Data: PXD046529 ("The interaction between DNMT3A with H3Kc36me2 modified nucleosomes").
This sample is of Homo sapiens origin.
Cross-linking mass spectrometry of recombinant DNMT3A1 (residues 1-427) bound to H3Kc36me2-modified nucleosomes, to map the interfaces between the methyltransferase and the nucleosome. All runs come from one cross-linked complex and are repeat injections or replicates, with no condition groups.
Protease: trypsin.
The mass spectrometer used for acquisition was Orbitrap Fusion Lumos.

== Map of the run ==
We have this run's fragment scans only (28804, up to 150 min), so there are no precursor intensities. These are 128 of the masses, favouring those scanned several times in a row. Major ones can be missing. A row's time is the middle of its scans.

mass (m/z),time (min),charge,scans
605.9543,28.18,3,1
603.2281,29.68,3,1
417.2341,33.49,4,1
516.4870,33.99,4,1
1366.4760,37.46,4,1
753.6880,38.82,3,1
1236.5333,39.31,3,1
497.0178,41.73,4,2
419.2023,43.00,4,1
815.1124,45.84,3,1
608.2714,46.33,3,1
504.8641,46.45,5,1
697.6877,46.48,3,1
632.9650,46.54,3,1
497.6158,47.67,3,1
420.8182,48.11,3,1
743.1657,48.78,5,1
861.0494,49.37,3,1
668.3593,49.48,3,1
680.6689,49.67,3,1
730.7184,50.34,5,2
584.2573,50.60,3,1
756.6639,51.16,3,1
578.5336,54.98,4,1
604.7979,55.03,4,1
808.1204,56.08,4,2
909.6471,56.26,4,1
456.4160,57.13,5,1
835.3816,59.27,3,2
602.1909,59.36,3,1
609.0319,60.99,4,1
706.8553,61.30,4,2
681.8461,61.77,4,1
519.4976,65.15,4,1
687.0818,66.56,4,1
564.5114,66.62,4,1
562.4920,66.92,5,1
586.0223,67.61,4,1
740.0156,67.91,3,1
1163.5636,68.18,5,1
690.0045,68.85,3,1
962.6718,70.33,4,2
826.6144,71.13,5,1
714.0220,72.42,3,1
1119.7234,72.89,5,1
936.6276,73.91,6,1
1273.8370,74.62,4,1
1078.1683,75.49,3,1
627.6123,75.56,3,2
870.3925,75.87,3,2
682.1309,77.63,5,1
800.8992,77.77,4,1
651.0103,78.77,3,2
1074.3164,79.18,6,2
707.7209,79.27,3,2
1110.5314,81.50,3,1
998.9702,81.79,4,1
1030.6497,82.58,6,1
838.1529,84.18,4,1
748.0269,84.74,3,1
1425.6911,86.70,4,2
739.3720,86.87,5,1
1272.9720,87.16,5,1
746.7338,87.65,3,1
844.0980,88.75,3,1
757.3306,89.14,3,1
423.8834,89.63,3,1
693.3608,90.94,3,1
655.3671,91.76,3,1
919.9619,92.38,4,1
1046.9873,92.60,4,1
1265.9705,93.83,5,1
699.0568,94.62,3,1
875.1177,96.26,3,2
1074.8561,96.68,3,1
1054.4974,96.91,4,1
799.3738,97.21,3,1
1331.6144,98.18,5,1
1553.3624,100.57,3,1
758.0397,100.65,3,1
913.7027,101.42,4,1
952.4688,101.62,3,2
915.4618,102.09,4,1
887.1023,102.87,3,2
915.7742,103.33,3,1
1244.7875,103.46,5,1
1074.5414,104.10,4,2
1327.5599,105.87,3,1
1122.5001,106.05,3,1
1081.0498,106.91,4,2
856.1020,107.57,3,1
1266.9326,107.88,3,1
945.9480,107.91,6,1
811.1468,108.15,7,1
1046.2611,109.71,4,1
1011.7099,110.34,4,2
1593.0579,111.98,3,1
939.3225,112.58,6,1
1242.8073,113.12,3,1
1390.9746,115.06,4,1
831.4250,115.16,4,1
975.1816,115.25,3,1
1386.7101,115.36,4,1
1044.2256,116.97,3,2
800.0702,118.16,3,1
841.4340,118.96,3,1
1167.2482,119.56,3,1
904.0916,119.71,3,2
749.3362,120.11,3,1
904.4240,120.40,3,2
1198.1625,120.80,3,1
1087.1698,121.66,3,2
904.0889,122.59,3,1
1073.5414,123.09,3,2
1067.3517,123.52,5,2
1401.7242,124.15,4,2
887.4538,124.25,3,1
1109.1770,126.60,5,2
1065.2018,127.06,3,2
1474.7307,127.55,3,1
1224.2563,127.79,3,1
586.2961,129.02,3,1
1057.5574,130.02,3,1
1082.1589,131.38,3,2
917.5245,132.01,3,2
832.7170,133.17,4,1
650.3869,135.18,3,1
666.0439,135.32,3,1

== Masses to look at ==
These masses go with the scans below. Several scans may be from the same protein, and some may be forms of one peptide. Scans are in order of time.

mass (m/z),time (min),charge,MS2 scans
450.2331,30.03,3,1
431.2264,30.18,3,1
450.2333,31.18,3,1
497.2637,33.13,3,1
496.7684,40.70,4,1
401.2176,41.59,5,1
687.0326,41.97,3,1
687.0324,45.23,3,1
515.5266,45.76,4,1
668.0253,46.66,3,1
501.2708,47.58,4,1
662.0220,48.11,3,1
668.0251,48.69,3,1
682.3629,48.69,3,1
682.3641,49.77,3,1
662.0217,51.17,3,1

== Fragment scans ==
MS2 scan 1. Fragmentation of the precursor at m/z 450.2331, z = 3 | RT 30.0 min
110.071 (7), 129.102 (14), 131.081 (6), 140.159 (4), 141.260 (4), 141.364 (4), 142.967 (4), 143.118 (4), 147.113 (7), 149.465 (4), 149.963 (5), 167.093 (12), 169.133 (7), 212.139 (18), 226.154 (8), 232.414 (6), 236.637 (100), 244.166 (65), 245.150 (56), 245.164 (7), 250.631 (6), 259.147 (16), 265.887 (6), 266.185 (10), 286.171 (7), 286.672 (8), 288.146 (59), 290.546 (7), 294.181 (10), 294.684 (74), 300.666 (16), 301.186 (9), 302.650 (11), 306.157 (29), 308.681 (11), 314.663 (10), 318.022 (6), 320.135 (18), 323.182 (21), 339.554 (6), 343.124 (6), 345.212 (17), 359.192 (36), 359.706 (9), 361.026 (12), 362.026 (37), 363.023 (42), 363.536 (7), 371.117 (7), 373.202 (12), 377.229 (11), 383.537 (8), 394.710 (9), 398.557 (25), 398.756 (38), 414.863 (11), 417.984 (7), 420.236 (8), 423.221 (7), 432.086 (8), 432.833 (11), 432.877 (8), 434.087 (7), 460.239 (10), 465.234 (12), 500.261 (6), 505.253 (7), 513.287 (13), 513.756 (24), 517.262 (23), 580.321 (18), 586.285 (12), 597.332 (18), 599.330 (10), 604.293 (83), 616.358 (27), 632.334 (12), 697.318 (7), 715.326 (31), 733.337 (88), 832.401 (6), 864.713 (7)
Matched peaks: 147.113 = y1; 244.166 = y2; 345.212 = y3; 460.239 = y4; 517.262 = y5; 604.293 = y6; 302.650 = y6^2; 733.337 = y7; 832.401 = y8; 465.234 = y9^2; 513.756 = y10^2; 323.182 = b2; 420.236 = b3; 259.147 = b4^2; 616.358 = b5; 308.681 = b5^2; 373.202 = b6^2; 129.102 = y1-18; 226.154 = y2-18; 586.285 = y6-18; 715.326 = y7-18; 306.157 = b2-17; 500.261 = b4-17; 250.631 = b4-17^2; 599.330 = b5-17; 294.181 = int PPV; 423.221 = int PPVE; 110.071 = H immonium
Possible peptides: {"[Carbamidomethyl]-KHPPVESGDTPK": "uncertain", "K[Carbamidomethyl]HPPVESGDTPK": "outside chance", "KH[Carbamidomethyl]PPVESGDTPK": "outside chance"}
Protein: DNA (cytosine-5)-methyltransferase 3A (DNMT3A, Q9Y6K1), if the peptide is right

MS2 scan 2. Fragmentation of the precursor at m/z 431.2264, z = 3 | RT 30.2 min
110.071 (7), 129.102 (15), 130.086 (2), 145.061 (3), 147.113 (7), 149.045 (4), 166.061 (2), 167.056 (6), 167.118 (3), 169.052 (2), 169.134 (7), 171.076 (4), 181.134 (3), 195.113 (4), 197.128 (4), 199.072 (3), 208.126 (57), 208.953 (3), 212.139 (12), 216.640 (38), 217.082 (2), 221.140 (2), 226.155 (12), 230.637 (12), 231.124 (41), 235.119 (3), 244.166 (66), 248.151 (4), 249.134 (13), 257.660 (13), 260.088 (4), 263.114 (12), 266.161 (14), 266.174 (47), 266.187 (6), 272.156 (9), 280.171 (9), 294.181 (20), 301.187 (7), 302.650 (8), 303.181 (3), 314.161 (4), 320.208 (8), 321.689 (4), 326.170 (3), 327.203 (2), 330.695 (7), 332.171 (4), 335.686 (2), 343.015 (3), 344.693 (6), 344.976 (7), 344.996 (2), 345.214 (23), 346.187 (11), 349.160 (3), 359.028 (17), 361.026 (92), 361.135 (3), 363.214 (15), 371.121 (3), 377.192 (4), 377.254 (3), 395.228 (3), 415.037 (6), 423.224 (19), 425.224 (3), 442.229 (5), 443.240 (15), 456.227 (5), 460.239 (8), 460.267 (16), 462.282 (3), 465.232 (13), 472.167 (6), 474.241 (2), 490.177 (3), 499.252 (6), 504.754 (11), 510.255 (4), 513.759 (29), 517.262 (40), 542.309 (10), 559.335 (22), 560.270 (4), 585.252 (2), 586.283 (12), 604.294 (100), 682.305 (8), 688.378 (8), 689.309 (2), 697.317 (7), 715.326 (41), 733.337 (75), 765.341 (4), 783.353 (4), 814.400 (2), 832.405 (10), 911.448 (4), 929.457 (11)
Matched peaks: 147.113 = y1; 244.166 = y2; 345.214 = y3; 460.239 = y4; 517.262 = y5; 604.294 = y6; 302.650 = y6^2; 733.337 = y7; 832.405 = y8; 929.457 = y9; 465.232 = y9^2; 513.759 = y10^2; 266.161 = b2; 363.214 = b3; 460.267 = b4; 230.637 = b4^2; 559.335 = b5; 280.171 = b5^2; 688.378 = b6; 344.693 = b6^2; 129.102 = y1-18; 130.086 = y1-17; 226.155 = y2-18; 327.203 = y3-18; 442.229 = y4-18; 499.252 = y5-18; 586.283 = y6-18; 715.326 = y7-18; 814.400 = y8-18; 911.448 = y9-18; 456.227 = y9-18^2; 504.754 = y10-18^2; 248.151 = b2-18; 249.134 = b2-17; 346.187 = b3-17; 443.240 = b4-17; 542.309 = b5-17; 335.686 = b6-18^2; 425.224 = precursor-18^3; 145.061 = int SG; 167.118 = int PP-28; 169.134 = int PV-28; 195.113 = int PP; 197.128 = int PV; 199.072 = int ES-18; 217.082 = int ES; 235.119 = int HP; 260.088 = int SGD; 294.181 = int PPV; 326.170 = int PVE; 332.171 = int HPP; 361.135 = int SGDT; 423.224 = int PPVE; 510.255 = int PPVES; 585.252 = int PVESGD; 110.071 = H immonium
Possible peptides: {"KHPPVESGDTPK": "secure"}
Protein: DNA (cytosine-5)-methyltransferase 3A (DNMT3A, Q9Y6K1)

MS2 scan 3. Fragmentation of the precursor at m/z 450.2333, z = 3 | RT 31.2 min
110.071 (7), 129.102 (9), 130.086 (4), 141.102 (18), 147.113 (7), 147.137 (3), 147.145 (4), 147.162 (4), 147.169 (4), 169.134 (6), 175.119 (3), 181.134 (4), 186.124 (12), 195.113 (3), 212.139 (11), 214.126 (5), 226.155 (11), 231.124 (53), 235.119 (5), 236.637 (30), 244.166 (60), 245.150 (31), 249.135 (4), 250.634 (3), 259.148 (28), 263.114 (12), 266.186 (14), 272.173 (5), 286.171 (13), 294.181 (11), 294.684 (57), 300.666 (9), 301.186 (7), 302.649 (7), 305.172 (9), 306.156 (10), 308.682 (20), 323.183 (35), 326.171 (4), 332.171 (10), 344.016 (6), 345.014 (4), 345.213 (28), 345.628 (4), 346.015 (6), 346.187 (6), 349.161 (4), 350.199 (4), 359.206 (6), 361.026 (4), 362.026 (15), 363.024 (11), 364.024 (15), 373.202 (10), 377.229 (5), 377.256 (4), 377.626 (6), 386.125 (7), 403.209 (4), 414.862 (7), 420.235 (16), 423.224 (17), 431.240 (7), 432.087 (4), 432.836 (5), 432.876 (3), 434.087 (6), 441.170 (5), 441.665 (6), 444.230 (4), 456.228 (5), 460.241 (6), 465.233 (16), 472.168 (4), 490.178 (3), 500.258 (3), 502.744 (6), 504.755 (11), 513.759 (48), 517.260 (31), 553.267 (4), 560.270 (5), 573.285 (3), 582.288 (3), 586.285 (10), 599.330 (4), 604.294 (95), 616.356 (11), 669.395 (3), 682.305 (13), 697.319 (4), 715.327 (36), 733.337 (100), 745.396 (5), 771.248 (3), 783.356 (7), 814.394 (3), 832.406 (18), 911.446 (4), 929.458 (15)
Against scan 2, this peptide measures about 57.02 Da heavier. Shared peaks include that scan's y5, y6, y6^2, y7, y8, y9, y9^2 and y10^2. Moved by the same mass, divided by the ion's charge: that scan's b2 to 323.183, b3 to 420.235, b4^2 to 259.148, b5 to 616.356, b5^2 to 308.682.
Matched peaks: 147.113 = y1; 244.166 = y2; 345.213 = y3; 460.241 = y4; 517.260 = y5; 604.294 = y6; 302.649 = y6^2; 733.337 = y7; 832.406 = y8; 929.458 = y9; 465.233 = y9^2; 513.759 = y10^2; 582.288 = y11^2; 186.124 = b1; 323.183 = b2; 420.235 = b3; 259.148 = b4^2; 616.356 = b5; 308.682 = b5^2; 745.396 = b6; 373.202 = b6^2; 502.744 = b9^2; 553.267 = b10^2; 129.102 = y1-18; 130.086 = y1-17; 226.155 = y2-18; 586.285 = y6-18; 715.327 = y7-18; 814.394 = y8-18; 911.446 = y9-18; 456.228 = y9-18^2; 504.755 = y10-18^2; 573.285 = y11-18^2; 305.172 = b2-18; 306.156 = b2-17; 403.209 = b3-17; 500.258 = b4-17; 250.634 = b4-17^2; 599.330 = b5-17; 444.230 = precursor-18^3; 195.113 = int PP; 235.119 = int HP; 294.181 = int PPV; 326.171 = int PVE; 332.171 = int HPP; 423.224 = int PPVE; 431.240 = int HPPV; 110.071 = H immonium
Possible peptides: {"[Carbamidomethyl]-KHPPVESGDTPK": "probable"}
Protein: DNA (cytosine-5)-methyltransferase 3A (DNMT3A, Q9Y6K1)

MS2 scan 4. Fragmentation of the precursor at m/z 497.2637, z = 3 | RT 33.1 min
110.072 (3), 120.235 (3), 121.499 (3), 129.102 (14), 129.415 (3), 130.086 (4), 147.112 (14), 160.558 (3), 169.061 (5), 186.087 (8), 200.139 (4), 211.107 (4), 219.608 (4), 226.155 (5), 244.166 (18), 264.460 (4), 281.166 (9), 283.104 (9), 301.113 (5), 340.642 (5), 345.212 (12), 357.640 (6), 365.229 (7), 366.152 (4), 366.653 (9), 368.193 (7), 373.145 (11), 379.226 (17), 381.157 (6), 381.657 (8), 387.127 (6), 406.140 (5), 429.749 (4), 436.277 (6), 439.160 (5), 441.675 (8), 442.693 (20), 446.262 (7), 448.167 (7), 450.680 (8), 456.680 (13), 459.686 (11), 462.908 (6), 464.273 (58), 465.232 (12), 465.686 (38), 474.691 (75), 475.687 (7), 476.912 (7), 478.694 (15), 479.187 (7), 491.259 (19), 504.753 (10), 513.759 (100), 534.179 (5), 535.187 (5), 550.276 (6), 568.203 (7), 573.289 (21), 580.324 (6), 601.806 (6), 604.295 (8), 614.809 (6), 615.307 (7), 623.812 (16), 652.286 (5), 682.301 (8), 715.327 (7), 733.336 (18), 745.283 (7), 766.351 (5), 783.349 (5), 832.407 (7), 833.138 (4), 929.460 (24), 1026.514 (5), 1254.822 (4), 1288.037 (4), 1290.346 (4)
Matched peaks: 147.112 = y1; 244.166 = y2; 345.212 = y3; 604.295 = y6; 733.336 = y7; 832.407 = y8; 929.460 = y9; 465.232 = y9^2; 1026.514 = y10; 513.759 = y10^2; 464.273 = b3; 281.166 = b4^2; 379.226 = b6^2; 573.289 = b10^2; 623.812 = b11^2; 129.102 = y1-18; 130.086 = y1-17; 226.155 = y2-18; 715.327 = y7-18; 504.753 = y10-18^2; 446.262 = b3-18; 614.809 = b11-18^2; 436.277 = a3; 491.259 = precursor-18^3; 110.072 = H immonium; 615.307 = b11-18^2 isotope
Possible peptides: {"[Acetyl]-RKHPPVESGDTPK": "uncertain", "RK[Acetyl]HPPVESGDTPK": "uncertain"}
Protein: DNA (cytosine-5)-methyltransferase 3A (DNMT3A, Q9Y6K1)

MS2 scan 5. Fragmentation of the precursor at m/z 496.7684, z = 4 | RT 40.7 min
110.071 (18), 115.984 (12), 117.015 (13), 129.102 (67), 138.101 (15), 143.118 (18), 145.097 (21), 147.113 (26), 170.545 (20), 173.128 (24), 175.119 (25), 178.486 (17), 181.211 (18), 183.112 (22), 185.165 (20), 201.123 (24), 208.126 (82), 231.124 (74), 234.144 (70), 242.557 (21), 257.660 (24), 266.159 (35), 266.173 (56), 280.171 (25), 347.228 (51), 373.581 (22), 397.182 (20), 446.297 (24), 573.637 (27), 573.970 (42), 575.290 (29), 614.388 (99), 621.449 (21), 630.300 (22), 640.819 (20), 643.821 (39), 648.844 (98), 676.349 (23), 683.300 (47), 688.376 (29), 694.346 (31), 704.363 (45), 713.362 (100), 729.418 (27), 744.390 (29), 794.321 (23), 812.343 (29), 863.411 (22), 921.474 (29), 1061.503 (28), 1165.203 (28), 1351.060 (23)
Matched peaks: 147.113 = y1; 234.144 = y2; 347.228 = y3; 446.297 = y4; 614.388 = y6; 729.418 = y7; 648.844 = y13^2; 713.362 = y14^2; 573.637 = y17^3; 266.159 = b2; 280.171 = b5^2; 688.376 = b6; 129.102 = y1-18; 704.363 = y14-18^2; 110.071 = H immonium; 573.970 = y17^3 isotope
Possible peptides: {"KHPPVESGD[Dehydrated]TPKDPAVISK": "outside chance", "KHPPVES[Dehydrated]GDTPKDPAVISK": "outside chance", "KHPPVESGDT[Dehydrated]PKDPAVISK": "outside chance"}
Protein: DNA (cytosine-5)-methyltransferase 3A (DNMT3A, Q9Y6K1)

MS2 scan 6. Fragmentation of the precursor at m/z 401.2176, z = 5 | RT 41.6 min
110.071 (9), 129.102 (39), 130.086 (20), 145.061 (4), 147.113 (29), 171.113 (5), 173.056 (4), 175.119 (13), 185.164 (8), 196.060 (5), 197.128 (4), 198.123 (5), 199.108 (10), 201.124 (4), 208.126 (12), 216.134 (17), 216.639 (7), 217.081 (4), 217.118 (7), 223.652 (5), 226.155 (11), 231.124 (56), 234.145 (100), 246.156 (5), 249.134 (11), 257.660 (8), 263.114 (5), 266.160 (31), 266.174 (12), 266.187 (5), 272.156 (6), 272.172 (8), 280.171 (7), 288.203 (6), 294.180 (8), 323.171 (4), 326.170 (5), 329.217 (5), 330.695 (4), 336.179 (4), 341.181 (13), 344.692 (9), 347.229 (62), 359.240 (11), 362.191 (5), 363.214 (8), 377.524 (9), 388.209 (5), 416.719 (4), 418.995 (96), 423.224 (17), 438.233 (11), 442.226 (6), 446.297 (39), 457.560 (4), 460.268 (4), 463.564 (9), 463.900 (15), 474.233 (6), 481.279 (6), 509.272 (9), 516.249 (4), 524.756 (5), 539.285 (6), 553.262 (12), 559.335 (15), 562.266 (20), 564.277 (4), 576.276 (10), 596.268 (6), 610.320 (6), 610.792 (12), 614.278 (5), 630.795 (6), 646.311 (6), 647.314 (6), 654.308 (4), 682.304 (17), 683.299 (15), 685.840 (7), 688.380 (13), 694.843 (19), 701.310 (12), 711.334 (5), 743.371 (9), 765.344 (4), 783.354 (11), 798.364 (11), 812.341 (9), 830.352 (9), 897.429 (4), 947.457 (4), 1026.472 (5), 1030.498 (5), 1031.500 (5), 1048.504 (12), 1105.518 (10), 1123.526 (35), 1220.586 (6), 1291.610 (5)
Compared with scan 2, the neutral mass is about 710.39 Da heavier. Recurring here: that scan's b2, b3, b4, b5, b5^2, b6, b6^2 and y1.
Matched peaks: 147.113 = y1; 234.145 = y2; 347.229 = y3; 446.297 = y4; 223.652 = y4^2; 266.160 = b2; 363.214 = b3; 460.268 = b4; 559.335 = b5; 280.171 = b5^2; 688.380 = b6; 344.692 = b6^2; 388.209 = b7^2; 416.719 = b8^2; 947.457 = b9; 474.233 = b9^2; 1048.504 = b10; 524.756 = b10^2; 694.843 = b13^2; 463.564 = b13^3; 743.371 = b14^2; 129.102 = y1-18; 130.086 = y1-17; 216.134 = y2-18; 217.118 = y2-17; 329.217 = y3-18; 249.134 = b2-17; 336.179 = b6-17^2; 1030.498 = b10-18; 564.277 = b11-18^2; 685.840 = b13-18^2; 294.180 = int PPV; 326.170 = int PVE; 341.181 = int PKD; 423.224 = int PPVE; 438.233 = int PKDP; 442.226 = int DTPK; 509.272 = int PKDPA; 110.071 = H immonium; 463.900 = b13^3 isotope; 1031.500 = b10-18 isotope
Possible peptides: {"KHPPVESGDTPKDPAVISK": "secure"}
Protein: DNA (cytosine-5)-methyltransferase 3A (DNMT3A, Q9Y6K1)

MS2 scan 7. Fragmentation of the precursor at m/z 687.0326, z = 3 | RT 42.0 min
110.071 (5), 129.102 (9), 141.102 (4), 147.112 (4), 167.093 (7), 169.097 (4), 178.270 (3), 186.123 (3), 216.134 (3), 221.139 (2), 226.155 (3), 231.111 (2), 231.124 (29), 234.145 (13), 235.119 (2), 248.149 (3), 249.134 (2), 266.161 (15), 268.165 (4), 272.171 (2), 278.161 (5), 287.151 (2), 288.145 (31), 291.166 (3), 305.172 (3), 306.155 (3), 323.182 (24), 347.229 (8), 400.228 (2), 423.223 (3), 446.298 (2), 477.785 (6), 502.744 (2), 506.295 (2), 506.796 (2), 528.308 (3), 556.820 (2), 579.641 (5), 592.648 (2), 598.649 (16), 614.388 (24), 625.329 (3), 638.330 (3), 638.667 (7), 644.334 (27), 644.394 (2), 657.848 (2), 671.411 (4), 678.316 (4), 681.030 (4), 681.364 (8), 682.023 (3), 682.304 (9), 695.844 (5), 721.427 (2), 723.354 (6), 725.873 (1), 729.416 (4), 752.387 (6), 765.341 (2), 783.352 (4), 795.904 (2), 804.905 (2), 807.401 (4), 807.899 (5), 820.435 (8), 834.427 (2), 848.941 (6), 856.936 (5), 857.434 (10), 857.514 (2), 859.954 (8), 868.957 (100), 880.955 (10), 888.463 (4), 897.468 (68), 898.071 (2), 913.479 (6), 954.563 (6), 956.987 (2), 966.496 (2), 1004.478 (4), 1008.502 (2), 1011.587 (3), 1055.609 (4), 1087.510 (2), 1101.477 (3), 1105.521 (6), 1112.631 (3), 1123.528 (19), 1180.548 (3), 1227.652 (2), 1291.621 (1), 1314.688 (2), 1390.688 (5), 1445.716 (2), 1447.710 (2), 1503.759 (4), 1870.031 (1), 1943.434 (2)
Against scan 6, the neutral mass is about 57.02 Da heavier. Recurring here: scan 6's y1, y2, y3 and y4. Moved by the same mass, divided by the ion's charge: that scan's b2 to 323.182, b9 to 1004.478, b9^2 to 502.744, b10 to 1105.521, b13^2 to 723.354.
Matched peaks: 147.112 = y1; 234.145 = y2; 347.229 = y3; 446.298 = y4; 614.388 = y6; 729.416 = y7; 857.514 = y8; 954.563 = y9; 477.785 = y9^2; 1055.609 = y10; 528.308 = y10^2; 1227.652 = y12; 1314.688 = y13; 657.848 = y13^2; 820.435 = y16^2; 868.957 = y17^2; 579.641 = y17^3; 625.329 = y18^3; 323.182 = b2; 1004.478 = b9; 502.744 = b9^2; 1105.521 = b10; 1445.716 = b13; 723.354 = b13^2; 807.401 = b15^2; 856.936 = b16^2; 913.479 = b17^2; 956.987 = b18^2; 129.102 = y1-18; 216.134 = y2-18; 859.954 = y17-18^2; 305.172 = b2-18; 306.155 = b2-17; 1087.510 = b10-18; 681.030 = precursor-18^3; 681.364 = precursor-17^3; 141.102 = int PA-28; 169.097 = int PA; 226.155 = int PK; 235.119 = int HP; 268.165 = int PAV; 423.223 = int PPVE; 110.071 = H immonium; 807.899 = b15^2 isotope; 857.434 = b16^2 isotope
Possible peptides: {"K[Carbamidomethyl]HPPVESGDTPKDPAVISK": "uncertain", "[Carbamidomethyl]-KHPPVESGDTPKDPAVISK": "outside chance"}
Protein: DNA (cytosine-5)-methyltransferase 3A (DNMT3A, Q9Y6K1), if the peptide is right

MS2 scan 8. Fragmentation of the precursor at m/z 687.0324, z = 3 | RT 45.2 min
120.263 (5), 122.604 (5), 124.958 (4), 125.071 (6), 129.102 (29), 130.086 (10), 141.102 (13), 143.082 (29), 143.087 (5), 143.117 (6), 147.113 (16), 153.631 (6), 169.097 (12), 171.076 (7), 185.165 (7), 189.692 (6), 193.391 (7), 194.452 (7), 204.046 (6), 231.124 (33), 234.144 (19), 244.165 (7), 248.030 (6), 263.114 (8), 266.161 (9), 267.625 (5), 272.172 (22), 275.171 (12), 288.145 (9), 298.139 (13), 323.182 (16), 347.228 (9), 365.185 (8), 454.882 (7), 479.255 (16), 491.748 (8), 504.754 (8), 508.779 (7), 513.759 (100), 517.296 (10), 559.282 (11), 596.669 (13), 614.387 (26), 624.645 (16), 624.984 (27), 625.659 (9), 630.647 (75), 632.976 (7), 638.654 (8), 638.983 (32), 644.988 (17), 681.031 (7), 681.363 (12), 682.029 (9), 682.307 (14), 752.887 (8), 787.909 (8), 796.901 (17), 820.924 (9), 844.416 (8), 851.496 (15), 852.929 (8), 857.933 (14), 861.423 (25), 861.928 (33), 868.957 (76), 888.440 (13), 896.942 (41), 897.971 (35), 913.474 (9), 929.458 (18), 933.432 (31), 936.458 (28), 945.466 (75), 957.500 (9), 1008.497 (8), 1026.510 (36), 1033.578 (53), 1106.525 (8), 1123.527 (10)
Matched peaks: 147.113 = y1; 234.144 = y2; 347.228 = y3; 614.387 = y6; 868.957 = y17^2; 323.182 = b2; 913.474 = b17^2; 129.102 = y1-18; 130.086 = y1-17; 681.031 = precursor-18^3; 681.363 = precursor-18^3 isotope
Possible peptides: {"KH[Carbamidomethyl]PPVESGDTPKDPAVISK": "outside chance", "K[Carbamidomethyl]HPPVESGDTPKDPAVISK": "outside chance"}
Protein: DNA (cytosine-5)-methyltransferase 3A (DNMT3A, Q9Y6K1), if the peptide is right

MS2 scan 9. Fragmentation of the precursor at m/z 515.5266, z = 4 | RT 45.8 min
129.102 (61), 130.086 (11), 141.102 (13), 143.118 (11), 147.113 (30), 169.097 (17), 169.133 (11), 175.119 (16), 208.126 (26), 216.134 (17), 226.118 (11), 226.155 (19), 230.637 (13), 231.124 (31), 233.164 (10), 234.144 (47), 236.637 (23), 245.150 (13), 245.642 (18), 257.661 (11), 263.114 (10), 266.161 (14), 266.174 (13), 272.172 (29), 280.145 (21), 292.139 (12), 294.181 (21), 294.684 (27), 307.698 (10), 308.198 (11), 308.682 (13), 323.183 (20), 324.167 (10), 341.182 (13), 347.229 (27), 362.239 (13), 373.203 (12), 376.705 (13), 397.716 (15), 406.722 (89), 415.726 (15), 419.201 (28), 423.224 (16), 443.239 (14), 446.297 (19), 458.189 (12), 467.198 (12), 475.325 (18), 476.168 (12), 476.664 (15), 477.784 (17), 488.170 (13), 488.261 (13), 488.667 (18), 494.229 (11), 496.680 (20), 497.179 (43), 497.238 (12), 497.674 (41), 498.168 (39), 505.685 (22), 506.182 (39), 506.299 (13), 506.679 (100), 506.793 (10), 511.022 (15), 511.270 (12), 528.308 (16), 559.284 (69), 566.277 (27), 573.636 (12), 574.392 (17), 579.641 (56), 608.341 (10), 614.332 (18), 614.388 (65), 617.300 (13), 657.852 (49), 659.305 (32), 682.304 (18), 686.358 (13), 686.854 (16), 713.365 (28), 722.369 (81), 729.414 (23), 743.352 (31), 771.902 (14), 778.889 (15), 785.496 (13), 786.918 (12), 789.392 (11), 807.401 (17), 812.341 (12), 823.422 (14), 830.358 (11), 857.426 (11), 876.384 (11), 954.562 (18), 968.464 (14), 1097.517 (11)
Matched peaks: 147.113 = y1; 234.144 = y2; 347.229 = y3; 446.297 = y4; 614.388 = y6; 307.698 = y6^2; 729.414 = y7; 954.562 = y9; 477.784 = y9^2; 528.308 = y10^2; 614.332 = y12^2; 657.852 = y13^2; 722.369 = y14^2; 771.902 = y15^2; 579.641 = y17^3; 323.183 = b2; 308.682 = b5^2; 373.203 = b6^2; 807.401 = b15^2; 129.102 = y1-18; 130.086 = y1-17; 216.134 = y2-18; 713.365 = y14-18^2; 494.229 = b9-17^2; 511.022 = precursor-18^4; 511.270 = precursor-17^4; 294.181 = int PPV; 341.182 = int PKD; 423.224 = int PPVE; 608.341 = int PKDPAV
Possible peptides: {"K[Carbamidomethyl]HPPVESGDTPKDPAVISK": "outside chance", "KH[Carbamidomethyl]PPVESGDTPKDPAVISK": "outside chance", "[Carbamidomethyl]-KHPPVESGDTPKDPAVISK": "outside chance"}
Protein: DNA (cytosine-5)-methyltransferase 3A (DNMT3A, Q9Y6K1), if the peptide is right

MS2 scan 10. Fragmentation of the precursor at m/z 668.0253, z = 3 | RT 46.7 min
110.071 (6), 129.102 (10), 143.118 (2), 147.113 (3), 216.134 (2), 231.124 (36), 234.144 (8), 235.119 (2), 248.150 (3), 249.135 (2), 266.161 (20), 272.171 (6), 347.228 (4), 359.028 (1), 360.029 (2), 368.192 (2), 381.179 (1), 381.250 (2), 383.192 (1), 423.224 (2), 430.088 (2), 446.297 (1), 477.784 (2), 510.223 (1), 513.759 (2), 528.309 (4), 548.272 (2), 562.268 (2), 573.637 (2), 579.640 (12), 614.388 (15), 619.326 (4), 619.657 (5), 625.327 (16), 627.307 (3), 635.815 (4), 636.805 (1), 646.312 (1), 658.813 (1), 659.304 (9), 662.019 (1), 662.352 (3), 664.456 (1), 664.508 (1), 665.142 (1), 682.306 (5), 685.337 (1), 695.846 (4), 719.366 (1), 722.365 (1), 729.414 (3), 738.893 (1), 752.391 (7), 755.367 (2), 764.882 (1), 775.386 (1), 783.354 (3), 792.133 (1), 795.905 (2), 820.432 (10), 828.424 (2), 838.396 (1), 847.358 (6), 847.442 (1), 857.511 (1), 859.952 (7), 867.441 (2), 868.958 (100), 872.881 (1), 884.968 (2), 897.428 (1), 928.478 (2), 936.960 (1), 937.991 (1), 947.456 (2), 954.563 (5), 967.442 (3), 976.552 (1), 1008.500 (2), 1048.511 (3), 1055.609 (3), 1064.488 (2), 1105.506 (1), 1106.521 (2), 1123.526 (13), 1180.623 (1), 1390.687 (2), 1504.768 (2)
Same neutral mass as scan 6, at another charge, but 5 min later. Recurring here: that scan's b2, b9, b10, y1, y2, y3 and y4.
Matched peaks: 147.113 = y1; 234.144 = y2; 347.228 = y3; 446.297 = y4; 614.388 = y6; 729.414 = y7; 857.511 = y8; 954.563 = y9; 477.784 = y9^2; 1055.609 = y10; 528.309 = y10^2; 722.365 = y14^2; 820.432 = y16^2; 868.958 = y17^2; 579.640 = y17^3; 625.327 = y18^3; 266.161 = b2; 947.456 = b9; 1048.511 = b10; 828.424 = b16^2; 884.968 = b17^2; 928.478 = b18^2; 129.102 = y1-18; 216.134 = y2-18; 859.952 = y17-18^2; 248.150 = b2-18; 249.135 = b2-17; 662.019 = precursor-18^3; 662.352 = precursor-17^3; 235.119 = int HP; 381.250 = int PAVI; 383.192 = int DPAV; 423.224 = int PPVE; 110.071 = H immonium
Possible peptides: {"KHPPVESGDTPKDPAVISK": "secure"}
Protein: DNA (cytosine-5)-methyltransferase 3A (DNMT3A, Q9Y6K1)

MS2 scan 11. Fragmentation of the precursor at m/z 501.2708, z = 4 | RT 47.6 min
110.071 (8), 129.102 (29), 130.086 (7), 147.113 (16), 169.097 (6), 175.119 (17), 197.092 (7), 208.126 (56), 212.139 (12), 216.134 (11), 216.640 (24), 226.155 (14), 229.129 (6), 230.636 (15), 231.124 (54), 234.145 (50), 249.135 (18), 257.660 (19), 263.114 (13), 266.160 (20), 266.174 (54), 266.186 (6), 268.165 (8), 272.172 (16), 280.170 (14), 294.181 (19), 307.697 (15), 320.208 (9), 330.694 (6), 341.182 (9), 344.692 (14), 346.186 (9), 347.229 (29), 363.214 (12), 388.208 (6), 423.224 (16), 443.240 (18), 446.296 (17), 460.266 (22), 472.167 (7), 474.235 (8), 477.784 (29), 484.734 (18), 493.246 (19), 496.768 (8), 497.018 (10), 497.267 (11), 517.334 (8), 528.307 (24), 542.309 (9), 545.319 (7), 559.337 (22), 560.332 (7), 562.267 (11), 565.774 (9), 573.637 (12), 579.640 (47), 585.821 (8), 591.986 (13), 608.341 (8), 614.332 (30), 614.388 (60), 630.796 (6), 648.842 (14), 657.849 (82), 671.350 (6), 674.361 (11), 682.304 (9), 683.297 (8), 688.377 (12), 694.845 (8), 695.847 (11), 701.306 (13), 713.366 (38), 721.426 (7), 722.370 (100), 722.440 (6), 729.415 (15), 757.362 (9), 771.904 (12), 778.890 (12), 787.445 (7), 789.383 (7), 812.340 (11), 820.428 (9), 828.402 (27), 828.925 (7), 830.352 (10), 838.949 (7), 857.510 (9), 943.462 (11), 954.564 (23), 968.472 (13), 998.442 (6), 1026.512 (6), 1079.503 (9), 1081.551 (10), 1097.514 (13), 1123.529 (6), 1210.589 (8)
Same neutral mass as scan 10, at another charge. Shared peaks include scan 10's y7, y8, y9, y9^2, y10^2, y14^2, y16^2 and y17^3.
Matched peaks: 147.113 = y1; 234.145 = y2; 347.229 = y3; 446.296 = y4; 517.334 = y5; 614.388 = y6; 307.697 = y6^2; 729.415 = y7; 857.510 = y8; 954.564 = y9; 477.784 = y9^2; 528.307 = y10^2; 585.821 = y11^2; 614.332 = y12^2; 657.849 = y13^2; 722.370 = y14^2; 771.904 = y15^2; 820.428 = y16^2; 579.640 = y17^3; 266.160 = b2; 363.214 = b3; 460.266 = b4; 230.636 = b4^2; 559.337 = b5; 280.170 = b5^2; 688.377 = b6; 344.692 = b6^2; 388.208 = b7^2; 474.235 = b9^2; 694.845 = b13^2; 778.890 = b15^2; 129.102 = y1-18; 130.086 = y1-17; 216.134 = y2-18; 648.842 = y13-18^2; 713.366 = y14-18^2; 249.135 = b2-17; 346.186 = b3-17; 443.240 = b4-17; 542.309 = b5-17; 671.350 = b6-17; 496.768 = precursor-18^4; 497.018 = precursor-17^4; 169.097 = int PA; 226.155 = int PK; 268.165 = int PAV; 294.181 = int PPV; 341.182 = int PKD; 423.224 = int PPVE; 608.341 = int PKDPAV; 110.071 = H immonium; 497.267 = precursor-17^4 isotope
Possible peptides: {"KHPPVESGDTPKDPAVISK": "secure"}
Protein: DNA (cytosine-5)-methyltransferase 3A (DNMT3A, Q9Y6K1)

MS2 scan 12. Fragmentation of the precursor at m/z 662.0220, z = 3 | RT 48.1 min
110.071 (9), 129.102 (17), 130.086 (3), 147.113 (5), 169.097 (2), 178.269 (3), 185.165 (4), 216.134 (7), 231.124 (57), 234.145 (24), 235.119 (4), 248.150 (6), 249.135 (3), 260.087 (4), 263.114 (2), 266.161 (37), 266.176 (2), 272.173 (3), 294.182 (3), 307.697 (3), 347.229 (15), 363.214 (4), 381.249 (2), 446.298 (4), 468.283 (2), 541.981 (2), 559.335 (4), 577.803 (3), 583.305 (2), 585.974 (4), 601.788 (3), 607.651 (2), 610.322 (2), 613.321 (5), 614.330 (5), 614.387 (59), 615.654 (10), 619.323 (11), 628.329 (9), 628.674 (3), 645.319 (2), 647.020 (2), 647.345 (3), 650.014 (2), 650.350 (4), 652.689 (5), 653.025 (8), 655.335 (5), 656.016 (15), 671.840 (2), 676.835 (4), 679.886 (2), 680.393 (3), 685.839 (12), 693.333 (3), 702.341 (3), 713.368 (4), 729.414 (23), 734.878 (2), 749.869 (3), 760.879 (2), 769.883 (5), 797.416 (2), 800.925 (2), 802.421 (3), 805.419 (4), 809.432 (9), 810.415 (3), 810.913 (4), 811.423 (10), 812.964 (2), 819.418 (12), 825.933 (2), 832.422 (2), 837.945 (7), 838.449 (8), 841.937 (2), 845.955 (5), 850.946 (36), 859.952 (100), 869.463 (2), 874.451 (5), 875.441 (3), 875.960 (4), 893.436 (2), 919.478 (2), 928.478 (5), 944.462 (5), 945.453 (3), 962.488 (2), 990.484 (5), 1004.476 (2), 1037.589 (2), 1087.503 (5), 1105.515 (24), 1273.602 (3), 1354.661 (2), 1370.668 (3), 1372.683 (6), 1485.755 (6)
Matched peaks: 147.113 = y1; 234.145 = y2; 347.229 = y3; 446.298 = y4; 614.387 = y6; 307.697 = y6^2; 729.414 = y7; 614.330 = y12^2; 713.368 = y14^2; 811.423 = y16^2; 859.952 = y17^2; 928.478 = y18^2; 266.161 = b2; 363.214 = b3; 559.335 = b5; 628.329 = b12^2; 1370.668 = b13; 685.839 = b13^2; 769.883 = b15^2; 819.418 = b16^2; 875.960 = b17^2; 919.478 = b18^2; 129.102 = y1-18; 130.086 = y1-17; 216.134 = y2-18; 802.421 = y16-18^2; 850.946 = y17-18^2; 248.150 = b2-18; 249.135 = b2-17; 619.323 = b12-18^2; 676.835 = b13-18^2; 760.879 = b15-18^2; 810.415 = b16-18^2; 656.016 = precursor-18^3; 169.097 = int PA; 235.119 = int HP; 260.087 = int SGD; 294.182 = int PPV; 381.249 = int PAVI; 468.283 = int PAVIS; 110.071 = H immonium; 810.913 = b16-18^2 isotope
Possible peptides: {"KHPPVE[Dehydrated]SGDTPKDPAVISK": "outside chance", "KHPPVES[Dehydrated]GDTPKDPAVISK": "outside chance", "KHPPVESGDT[Dehydrated]PKDPAVISK": "outside chance", "KHPPVESGD[Dehydrated]TPKDPAVISK": "outside chance"}
Protein: DNA (cytosine-5)-methyltransferase 3A (DNMT3A, Q9Y6K1)

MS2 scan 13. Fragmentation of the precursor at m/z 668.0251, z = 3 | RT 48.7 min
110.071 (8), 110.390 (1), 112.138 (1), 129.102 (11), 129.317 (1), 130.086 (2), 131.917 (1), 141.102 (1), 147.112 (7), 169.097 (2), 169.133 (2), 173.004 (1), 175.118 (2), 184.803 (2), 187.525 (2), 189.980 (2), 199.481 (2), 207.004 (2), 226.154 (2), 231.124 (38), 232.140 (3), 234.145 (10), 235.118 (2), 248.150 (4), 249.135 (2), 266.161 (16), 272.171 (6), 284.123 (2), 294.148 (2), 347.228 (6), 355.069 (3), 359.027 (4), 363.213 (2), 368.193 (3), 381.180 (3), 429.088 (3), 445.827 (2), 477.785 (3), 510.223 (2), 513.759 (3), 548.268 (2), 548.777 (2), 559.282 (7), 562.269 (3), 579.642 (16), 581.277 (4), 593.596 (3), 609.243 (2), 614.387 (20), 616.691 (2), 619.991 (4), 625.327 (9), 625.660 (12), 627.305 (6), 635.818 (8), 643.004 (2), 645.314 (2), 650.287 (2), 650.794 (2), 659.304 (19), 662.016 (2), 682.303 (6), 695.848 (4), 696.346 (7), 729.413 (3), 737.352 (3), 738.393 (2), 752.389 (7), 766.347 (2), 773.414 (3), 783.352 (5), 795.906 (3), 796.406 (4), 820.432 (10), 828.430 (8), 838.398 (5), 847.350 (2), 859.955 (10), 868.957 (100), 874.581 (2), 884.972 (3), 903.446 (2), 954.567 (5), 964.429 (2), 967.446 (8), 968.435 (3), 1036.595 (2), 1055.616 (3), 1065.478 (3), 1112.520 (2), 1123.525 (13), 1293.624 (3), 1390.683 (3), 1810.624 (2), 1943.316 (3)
Same precursor as scan 10, but 2 min later. Recurring here: scan 10's y7, y9, y9^2, y10, y16^2, y17^2, y17^3 and y18^3.
Matched peaks: 147.112 = y1; 234.145 = y2; 347.228 = y3; 614.387 = y6; 729.413 = y7; 954.567 = y9; 477.785 = y9^2; 1055.616 = y10; 820.432 = y16^2; 868.957 = y17^2; 579.642 = y17^3; 625.327 = y18^3; 266.161 = b2; 363.213 = b3; 828.430 = b16^2; 884.972 = b17^2; 129.102 = y1-18; 130.086 = y1-17; 859.955 = y17-18^2; 248.150 = b2-18; 249.135 = b2-17; 662.016 = precursor-18^3; 141.102 = int PA-28; 169.097 = int PA; 226.154 = int PK; 235.118 = int HP; 284.123 = int DPA; 110.071 = H immonium; 625.660 = y18^3 isotope
Possible peptides: {"KHPPVESGDTPKDPAVISK": "secure"}
Protein: DNA (cytosine-5)-methyltransferase 3A (DNMT3A, Q9Y6K1)

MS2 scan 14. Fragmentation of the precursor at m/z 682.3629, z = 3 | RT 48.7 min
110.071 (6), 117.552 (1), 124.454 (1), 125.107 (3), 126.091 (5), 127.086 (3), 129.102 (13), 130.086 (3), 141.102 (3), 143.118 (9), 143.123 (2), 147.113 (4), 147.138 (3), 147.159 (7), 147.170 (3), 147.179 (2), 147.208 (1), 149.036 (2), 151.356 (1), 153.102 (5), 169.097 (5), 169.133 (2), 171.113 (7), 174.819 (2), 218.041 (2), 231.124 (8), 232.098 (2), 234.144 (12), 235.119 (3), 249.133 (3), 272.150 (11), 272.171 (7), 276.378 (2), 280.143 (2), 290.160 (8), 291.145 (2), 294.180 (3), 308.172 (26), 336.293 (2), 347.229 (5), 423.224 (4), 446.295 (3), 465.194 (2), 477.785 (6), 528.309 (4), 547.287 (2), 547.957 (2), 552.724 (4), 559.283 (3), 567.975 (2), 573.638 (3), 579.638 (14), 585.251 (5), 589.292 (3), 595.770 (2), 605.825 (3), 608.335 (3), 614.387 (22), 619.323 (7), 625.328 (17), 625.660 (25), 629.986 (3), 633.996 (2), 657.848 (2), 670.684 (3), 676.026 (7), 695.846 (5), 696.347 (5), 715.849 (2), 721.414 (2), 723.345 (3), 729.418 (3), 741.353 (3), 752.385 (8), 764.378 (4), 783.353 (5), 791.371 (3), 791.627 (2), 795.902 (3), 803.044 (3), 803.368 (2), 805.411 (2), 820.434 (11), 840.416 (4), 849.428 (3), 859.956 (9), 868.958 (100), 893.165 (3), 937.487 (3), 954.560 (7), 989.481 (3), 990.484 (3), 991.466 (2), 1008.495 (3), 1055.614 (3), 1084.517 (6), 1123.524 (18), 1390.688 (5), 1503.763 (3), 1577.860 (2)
Matched peaks: 147.113 = y1; 234.144 = y2; 347.229 = y3; 446.295 = y4; 614.387 = y6; 729.418 = y7; 954.560 = y9; 477.785 = y9^2; 1055.614 = y10; 528.309 = y10^2; 657.848 = y13^2; 820.434 = y16^2; 547.287 = y16^3; 868.958 = y17^2; 579.638 = y17^3; 937.487 = y18^2; 625.328 = y18^3; 308.172 = b2; 715.849 = b13^2; 764.378 = b14^2; 849.428 = b16^2; 129.102 = y1-18; 130.086 = y1-17; 605.825 = y12-17^2; 859.956 = y17-18^2; 290.160 = b2-18; 291.145 = b2-17; 840.416 = b16-18^2; 143.118 = a1; 676.026 = precursor-18^3; 141.102 = int PA-28; 169.097 = int PA; 171.113 = int AV; 235.119 = int HP; 294.180 = int PPV; 423.224 = int PPVE; 585.251 = int PVESGD; 110.071 = H immonium; 126.091 = K(ac)-17 immonium; 625.660 = y18^3 isotope
Possible peptides: {"K[Acetyl]HPPVESGDTPKDPAVISK selected as M+1": "favoured", "[Acetyl]-KHPPVESGDTPKDPAVISK selected as M+1": "outside chance"}
Protein: DNA (cytosine-5)-methyltransferase 3A (DNMT3A, Q9Y6K1)

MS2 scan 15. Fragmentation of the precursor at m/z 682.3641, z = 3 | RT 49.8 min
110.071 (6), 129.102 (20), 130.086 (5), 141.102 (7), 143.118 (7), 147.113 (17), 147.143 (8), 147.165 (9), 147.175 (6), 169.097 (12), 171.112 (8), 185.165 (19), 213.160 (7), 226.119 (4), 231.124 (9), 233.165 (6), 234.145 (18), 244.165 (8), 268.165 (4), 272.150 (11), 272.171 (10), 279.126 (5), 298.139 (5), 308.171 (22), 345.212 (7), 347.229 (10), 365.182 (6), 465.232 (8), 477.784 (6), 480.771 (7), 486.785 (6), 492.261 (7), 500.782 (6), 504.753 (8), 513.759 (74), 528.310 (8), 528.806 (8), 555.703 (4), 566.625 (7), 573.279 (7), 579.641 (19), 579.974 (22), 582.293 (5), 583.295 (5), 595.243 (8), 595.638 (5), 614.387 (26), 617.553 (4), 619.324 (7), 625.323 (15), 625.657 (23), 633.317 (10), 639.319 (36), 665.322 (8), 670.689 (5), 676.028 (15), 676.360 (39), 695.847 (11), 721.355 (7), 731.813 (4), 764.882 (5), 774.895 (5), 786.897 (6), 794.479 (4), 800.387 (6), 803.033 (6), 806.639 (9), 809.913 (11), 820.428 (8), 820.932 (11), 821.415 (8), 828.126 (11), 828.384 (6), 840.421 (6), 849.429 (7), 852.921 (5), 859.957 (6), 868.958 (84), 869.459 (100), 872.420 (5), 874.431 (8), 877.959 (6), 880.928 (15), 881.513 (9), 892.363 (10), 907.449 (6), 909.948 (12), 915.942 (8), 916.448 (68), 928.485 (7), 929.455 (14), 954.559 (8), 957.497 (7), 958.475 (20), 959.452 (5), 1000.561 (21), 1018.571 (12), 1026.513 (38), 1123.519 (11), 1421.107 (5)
Matched peaks: 147.113 = y1; 234.145 = y2; 347.229 = y3; 614.387 = y6; 954.559 = y9; 477.784 = y9^2; 528.310 = y10^2; 820.428 = y16^2; 868.958 = y17^2; 579.641 = y17^3; 625.323 = y18^3; 308.171 = b2; 849.429 = b16^2; 129.102 = y1-18; 130.086 = y1-17; 859.957 = y17-18^2; 928.485 = y18-18^2; 800.387 = b7-17; 840.421 = b16-18^2; 143.118 = a1; 676.028 = precursor-18^3; 268.165 = int PAV; 110.071 = H immonium; 579.974 = y17^3 isotope; 625.657 = y18^3 isotope; 676.360 = precursor-18^3 isotope; 820.932 = y16^2 isotope; 869.459 = y17^2 isotope
Possible peptides: {"K[Acetyl]HPPVESGDTPKDPAVISK selected as M+1": "probable"}
Protein: DNA (cytosine-5)-methyltransferase 3A (DNMT3A, Q9Y6K1)

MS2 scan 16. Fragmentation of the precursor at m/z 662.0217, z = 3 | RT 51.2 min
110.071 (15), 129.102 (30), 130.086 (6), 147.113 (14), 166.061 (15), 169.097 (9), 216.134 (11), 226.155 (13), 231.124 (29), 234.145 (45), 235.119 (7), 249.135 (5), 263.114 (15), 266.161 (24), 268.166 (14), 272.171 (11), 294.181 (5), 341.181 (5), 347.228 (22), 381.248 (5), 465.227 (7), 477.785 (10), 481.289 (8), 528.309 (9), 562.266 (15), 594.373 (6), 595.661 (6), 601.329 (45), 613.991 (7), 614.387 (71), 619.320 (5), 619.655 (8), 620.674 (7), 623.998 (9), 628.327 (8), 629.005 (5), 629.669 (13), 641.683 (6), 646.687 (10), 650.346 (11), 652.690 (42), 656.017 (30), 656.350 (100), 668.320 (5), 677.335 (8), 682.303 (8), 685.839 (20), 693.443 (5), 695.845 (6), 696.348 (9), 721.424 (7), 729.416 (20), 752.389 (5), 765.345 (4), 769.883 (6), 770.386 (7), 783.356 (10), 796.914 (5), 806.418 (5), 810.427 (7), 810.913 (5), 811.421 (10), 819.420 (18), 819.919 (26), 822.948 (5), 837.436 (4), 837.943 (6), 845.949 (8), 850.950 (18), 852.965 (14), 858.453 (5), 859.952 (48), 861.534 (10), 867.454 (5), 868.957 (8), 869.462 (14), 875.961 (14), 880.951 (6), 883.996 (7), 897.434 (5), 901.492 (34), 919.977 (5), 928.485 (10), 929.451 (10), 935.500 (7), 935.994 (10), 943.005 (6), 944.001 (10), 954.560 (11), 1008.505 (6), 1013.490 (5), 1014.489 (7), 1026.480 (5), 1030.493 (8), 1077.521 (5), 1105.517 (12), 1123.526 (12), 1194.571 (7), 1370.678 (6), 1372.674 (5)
Matched peaks: 147.113 = y1; 234.145 = y2; 347.228 = y3; 614.387 = y6; 729.416 = y7; 954.560 = y9; 477.785 = y9^2; 528.309 = y10^2; 811.421 = y16^2; 859.952 = y17^2; 928.485 = y18^2; 266.161 = b2; 929.451 = b9; 465.227 = b9^2; 1030.493 = b10; 628.327 = b12^2; 1370.678 = b13; 685.839 = b13^2; 769.883 = b15^2; 819.420 = b16^2; 875.961 = b17^2; 129.102 = y1-18; 130.086 = y1-17; 216.134 = y2-18; 850.950 = y17-18^2; 919.977 = y18-17^2; 249.135 = b2-17; 619.320 = b12-18^2; 867.454 = b17-17^2; 656.017 = precursor-18^3; 656.350 = precursor-17^3; 169.097 = int PA; 226.155 = int PK; 235.119 = int HP; 268.166 = int PAV; 294.181 = int PPV; 341.181 = int PKD; 381.248 = int PAVI; 110.071 = H immonium; 770.386 = b15^2 isotope; 819.919 = b16^2 isotope
Possible peptides: {"KHPPVE[Dehydrated]SGDTPKDPAVISK": "outside chance", "KHPPVESGD[Dehydrated]TPKDPAVISK": "outside chance", "KHPPVES[Dehydrated]GDTPKDPAVISK": "outside chance"}
Protein: DNA (cytosine-5)-methyltransferase 3A (DNMT3A, Q9Y6K1)

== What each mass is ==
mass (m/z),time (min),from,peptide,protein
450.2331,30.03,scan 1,[Carbamidomethyl]-KHPPVESGDTPK (uncertain),"DNMT3A, if the peptide is right"
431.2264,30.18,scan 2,KHPPVESGDTPK,DNMT3A
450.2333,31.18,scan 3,[Carbamidomethyl]-KHPPVESGDTPK,DNMT3A
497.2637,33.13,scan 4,[Acetyl]-RKHPPVESGDTPK (site uncertain),DNMT3A
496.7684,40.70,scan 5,KHPPVESGD[Dehydrated]TPKDPAVISK (site uncertain),DNMT3A
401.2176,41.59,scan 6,KHPPVESGDTPKDPAVISK,DNMT3A
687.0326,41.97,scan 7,K[Carbamidomethyl]HPPVESGDTPKDPAVISK (uncertain),"DNMT3A, if the peptide is right"
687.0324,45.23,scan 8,KH[Carbamidomethyl]PPVESGDTPKDPAVISK (only a guess),"DNMT3A, if the peptide is right"
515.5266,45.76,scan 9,K[Carbamidomethyl]HPPVESGDTPKDPAVISK (only a guess),"DNMT3A, if the peptide is right"
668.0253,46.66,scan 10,KHPPVESGDTPKDPAVISK,DNMT3A
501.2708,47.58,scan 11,KHPPVESGDTPKDPAVISK,DNMT3A
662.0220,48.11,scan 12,KHPPVE[Dehydrated]SGDTPKDPAVISK (site uncertain),DNMT3A
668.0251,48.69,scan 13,KHPPVESGDTPKDPAVISK,DNMT3A
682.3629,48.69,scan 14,K[Acetyl]HPPVESGDTPKDPAVISK selected as M+1 (site uncertain),DNMT3A
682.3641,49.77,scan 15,K[Acetyl]HPPVESGDTPKDPAVISK selected as M+1,DNMT3A
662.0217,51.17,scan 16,KHPPVE[Dehydrated]SGDTPKDPAVISK (site uncertain),DNMT3A

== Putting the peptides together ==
- Scans 2, 3, 4, 5, 6, 10, 11, 12, 13, 14, 15 and 16: 3 peptides of DNA (cytosine-5)-methyltransferase 3A (DNMT3A, Q9Y6K1). These scans cover residues 55-74 of its 912 residues. Scans 1, 7, 8 and 9 may belong here too.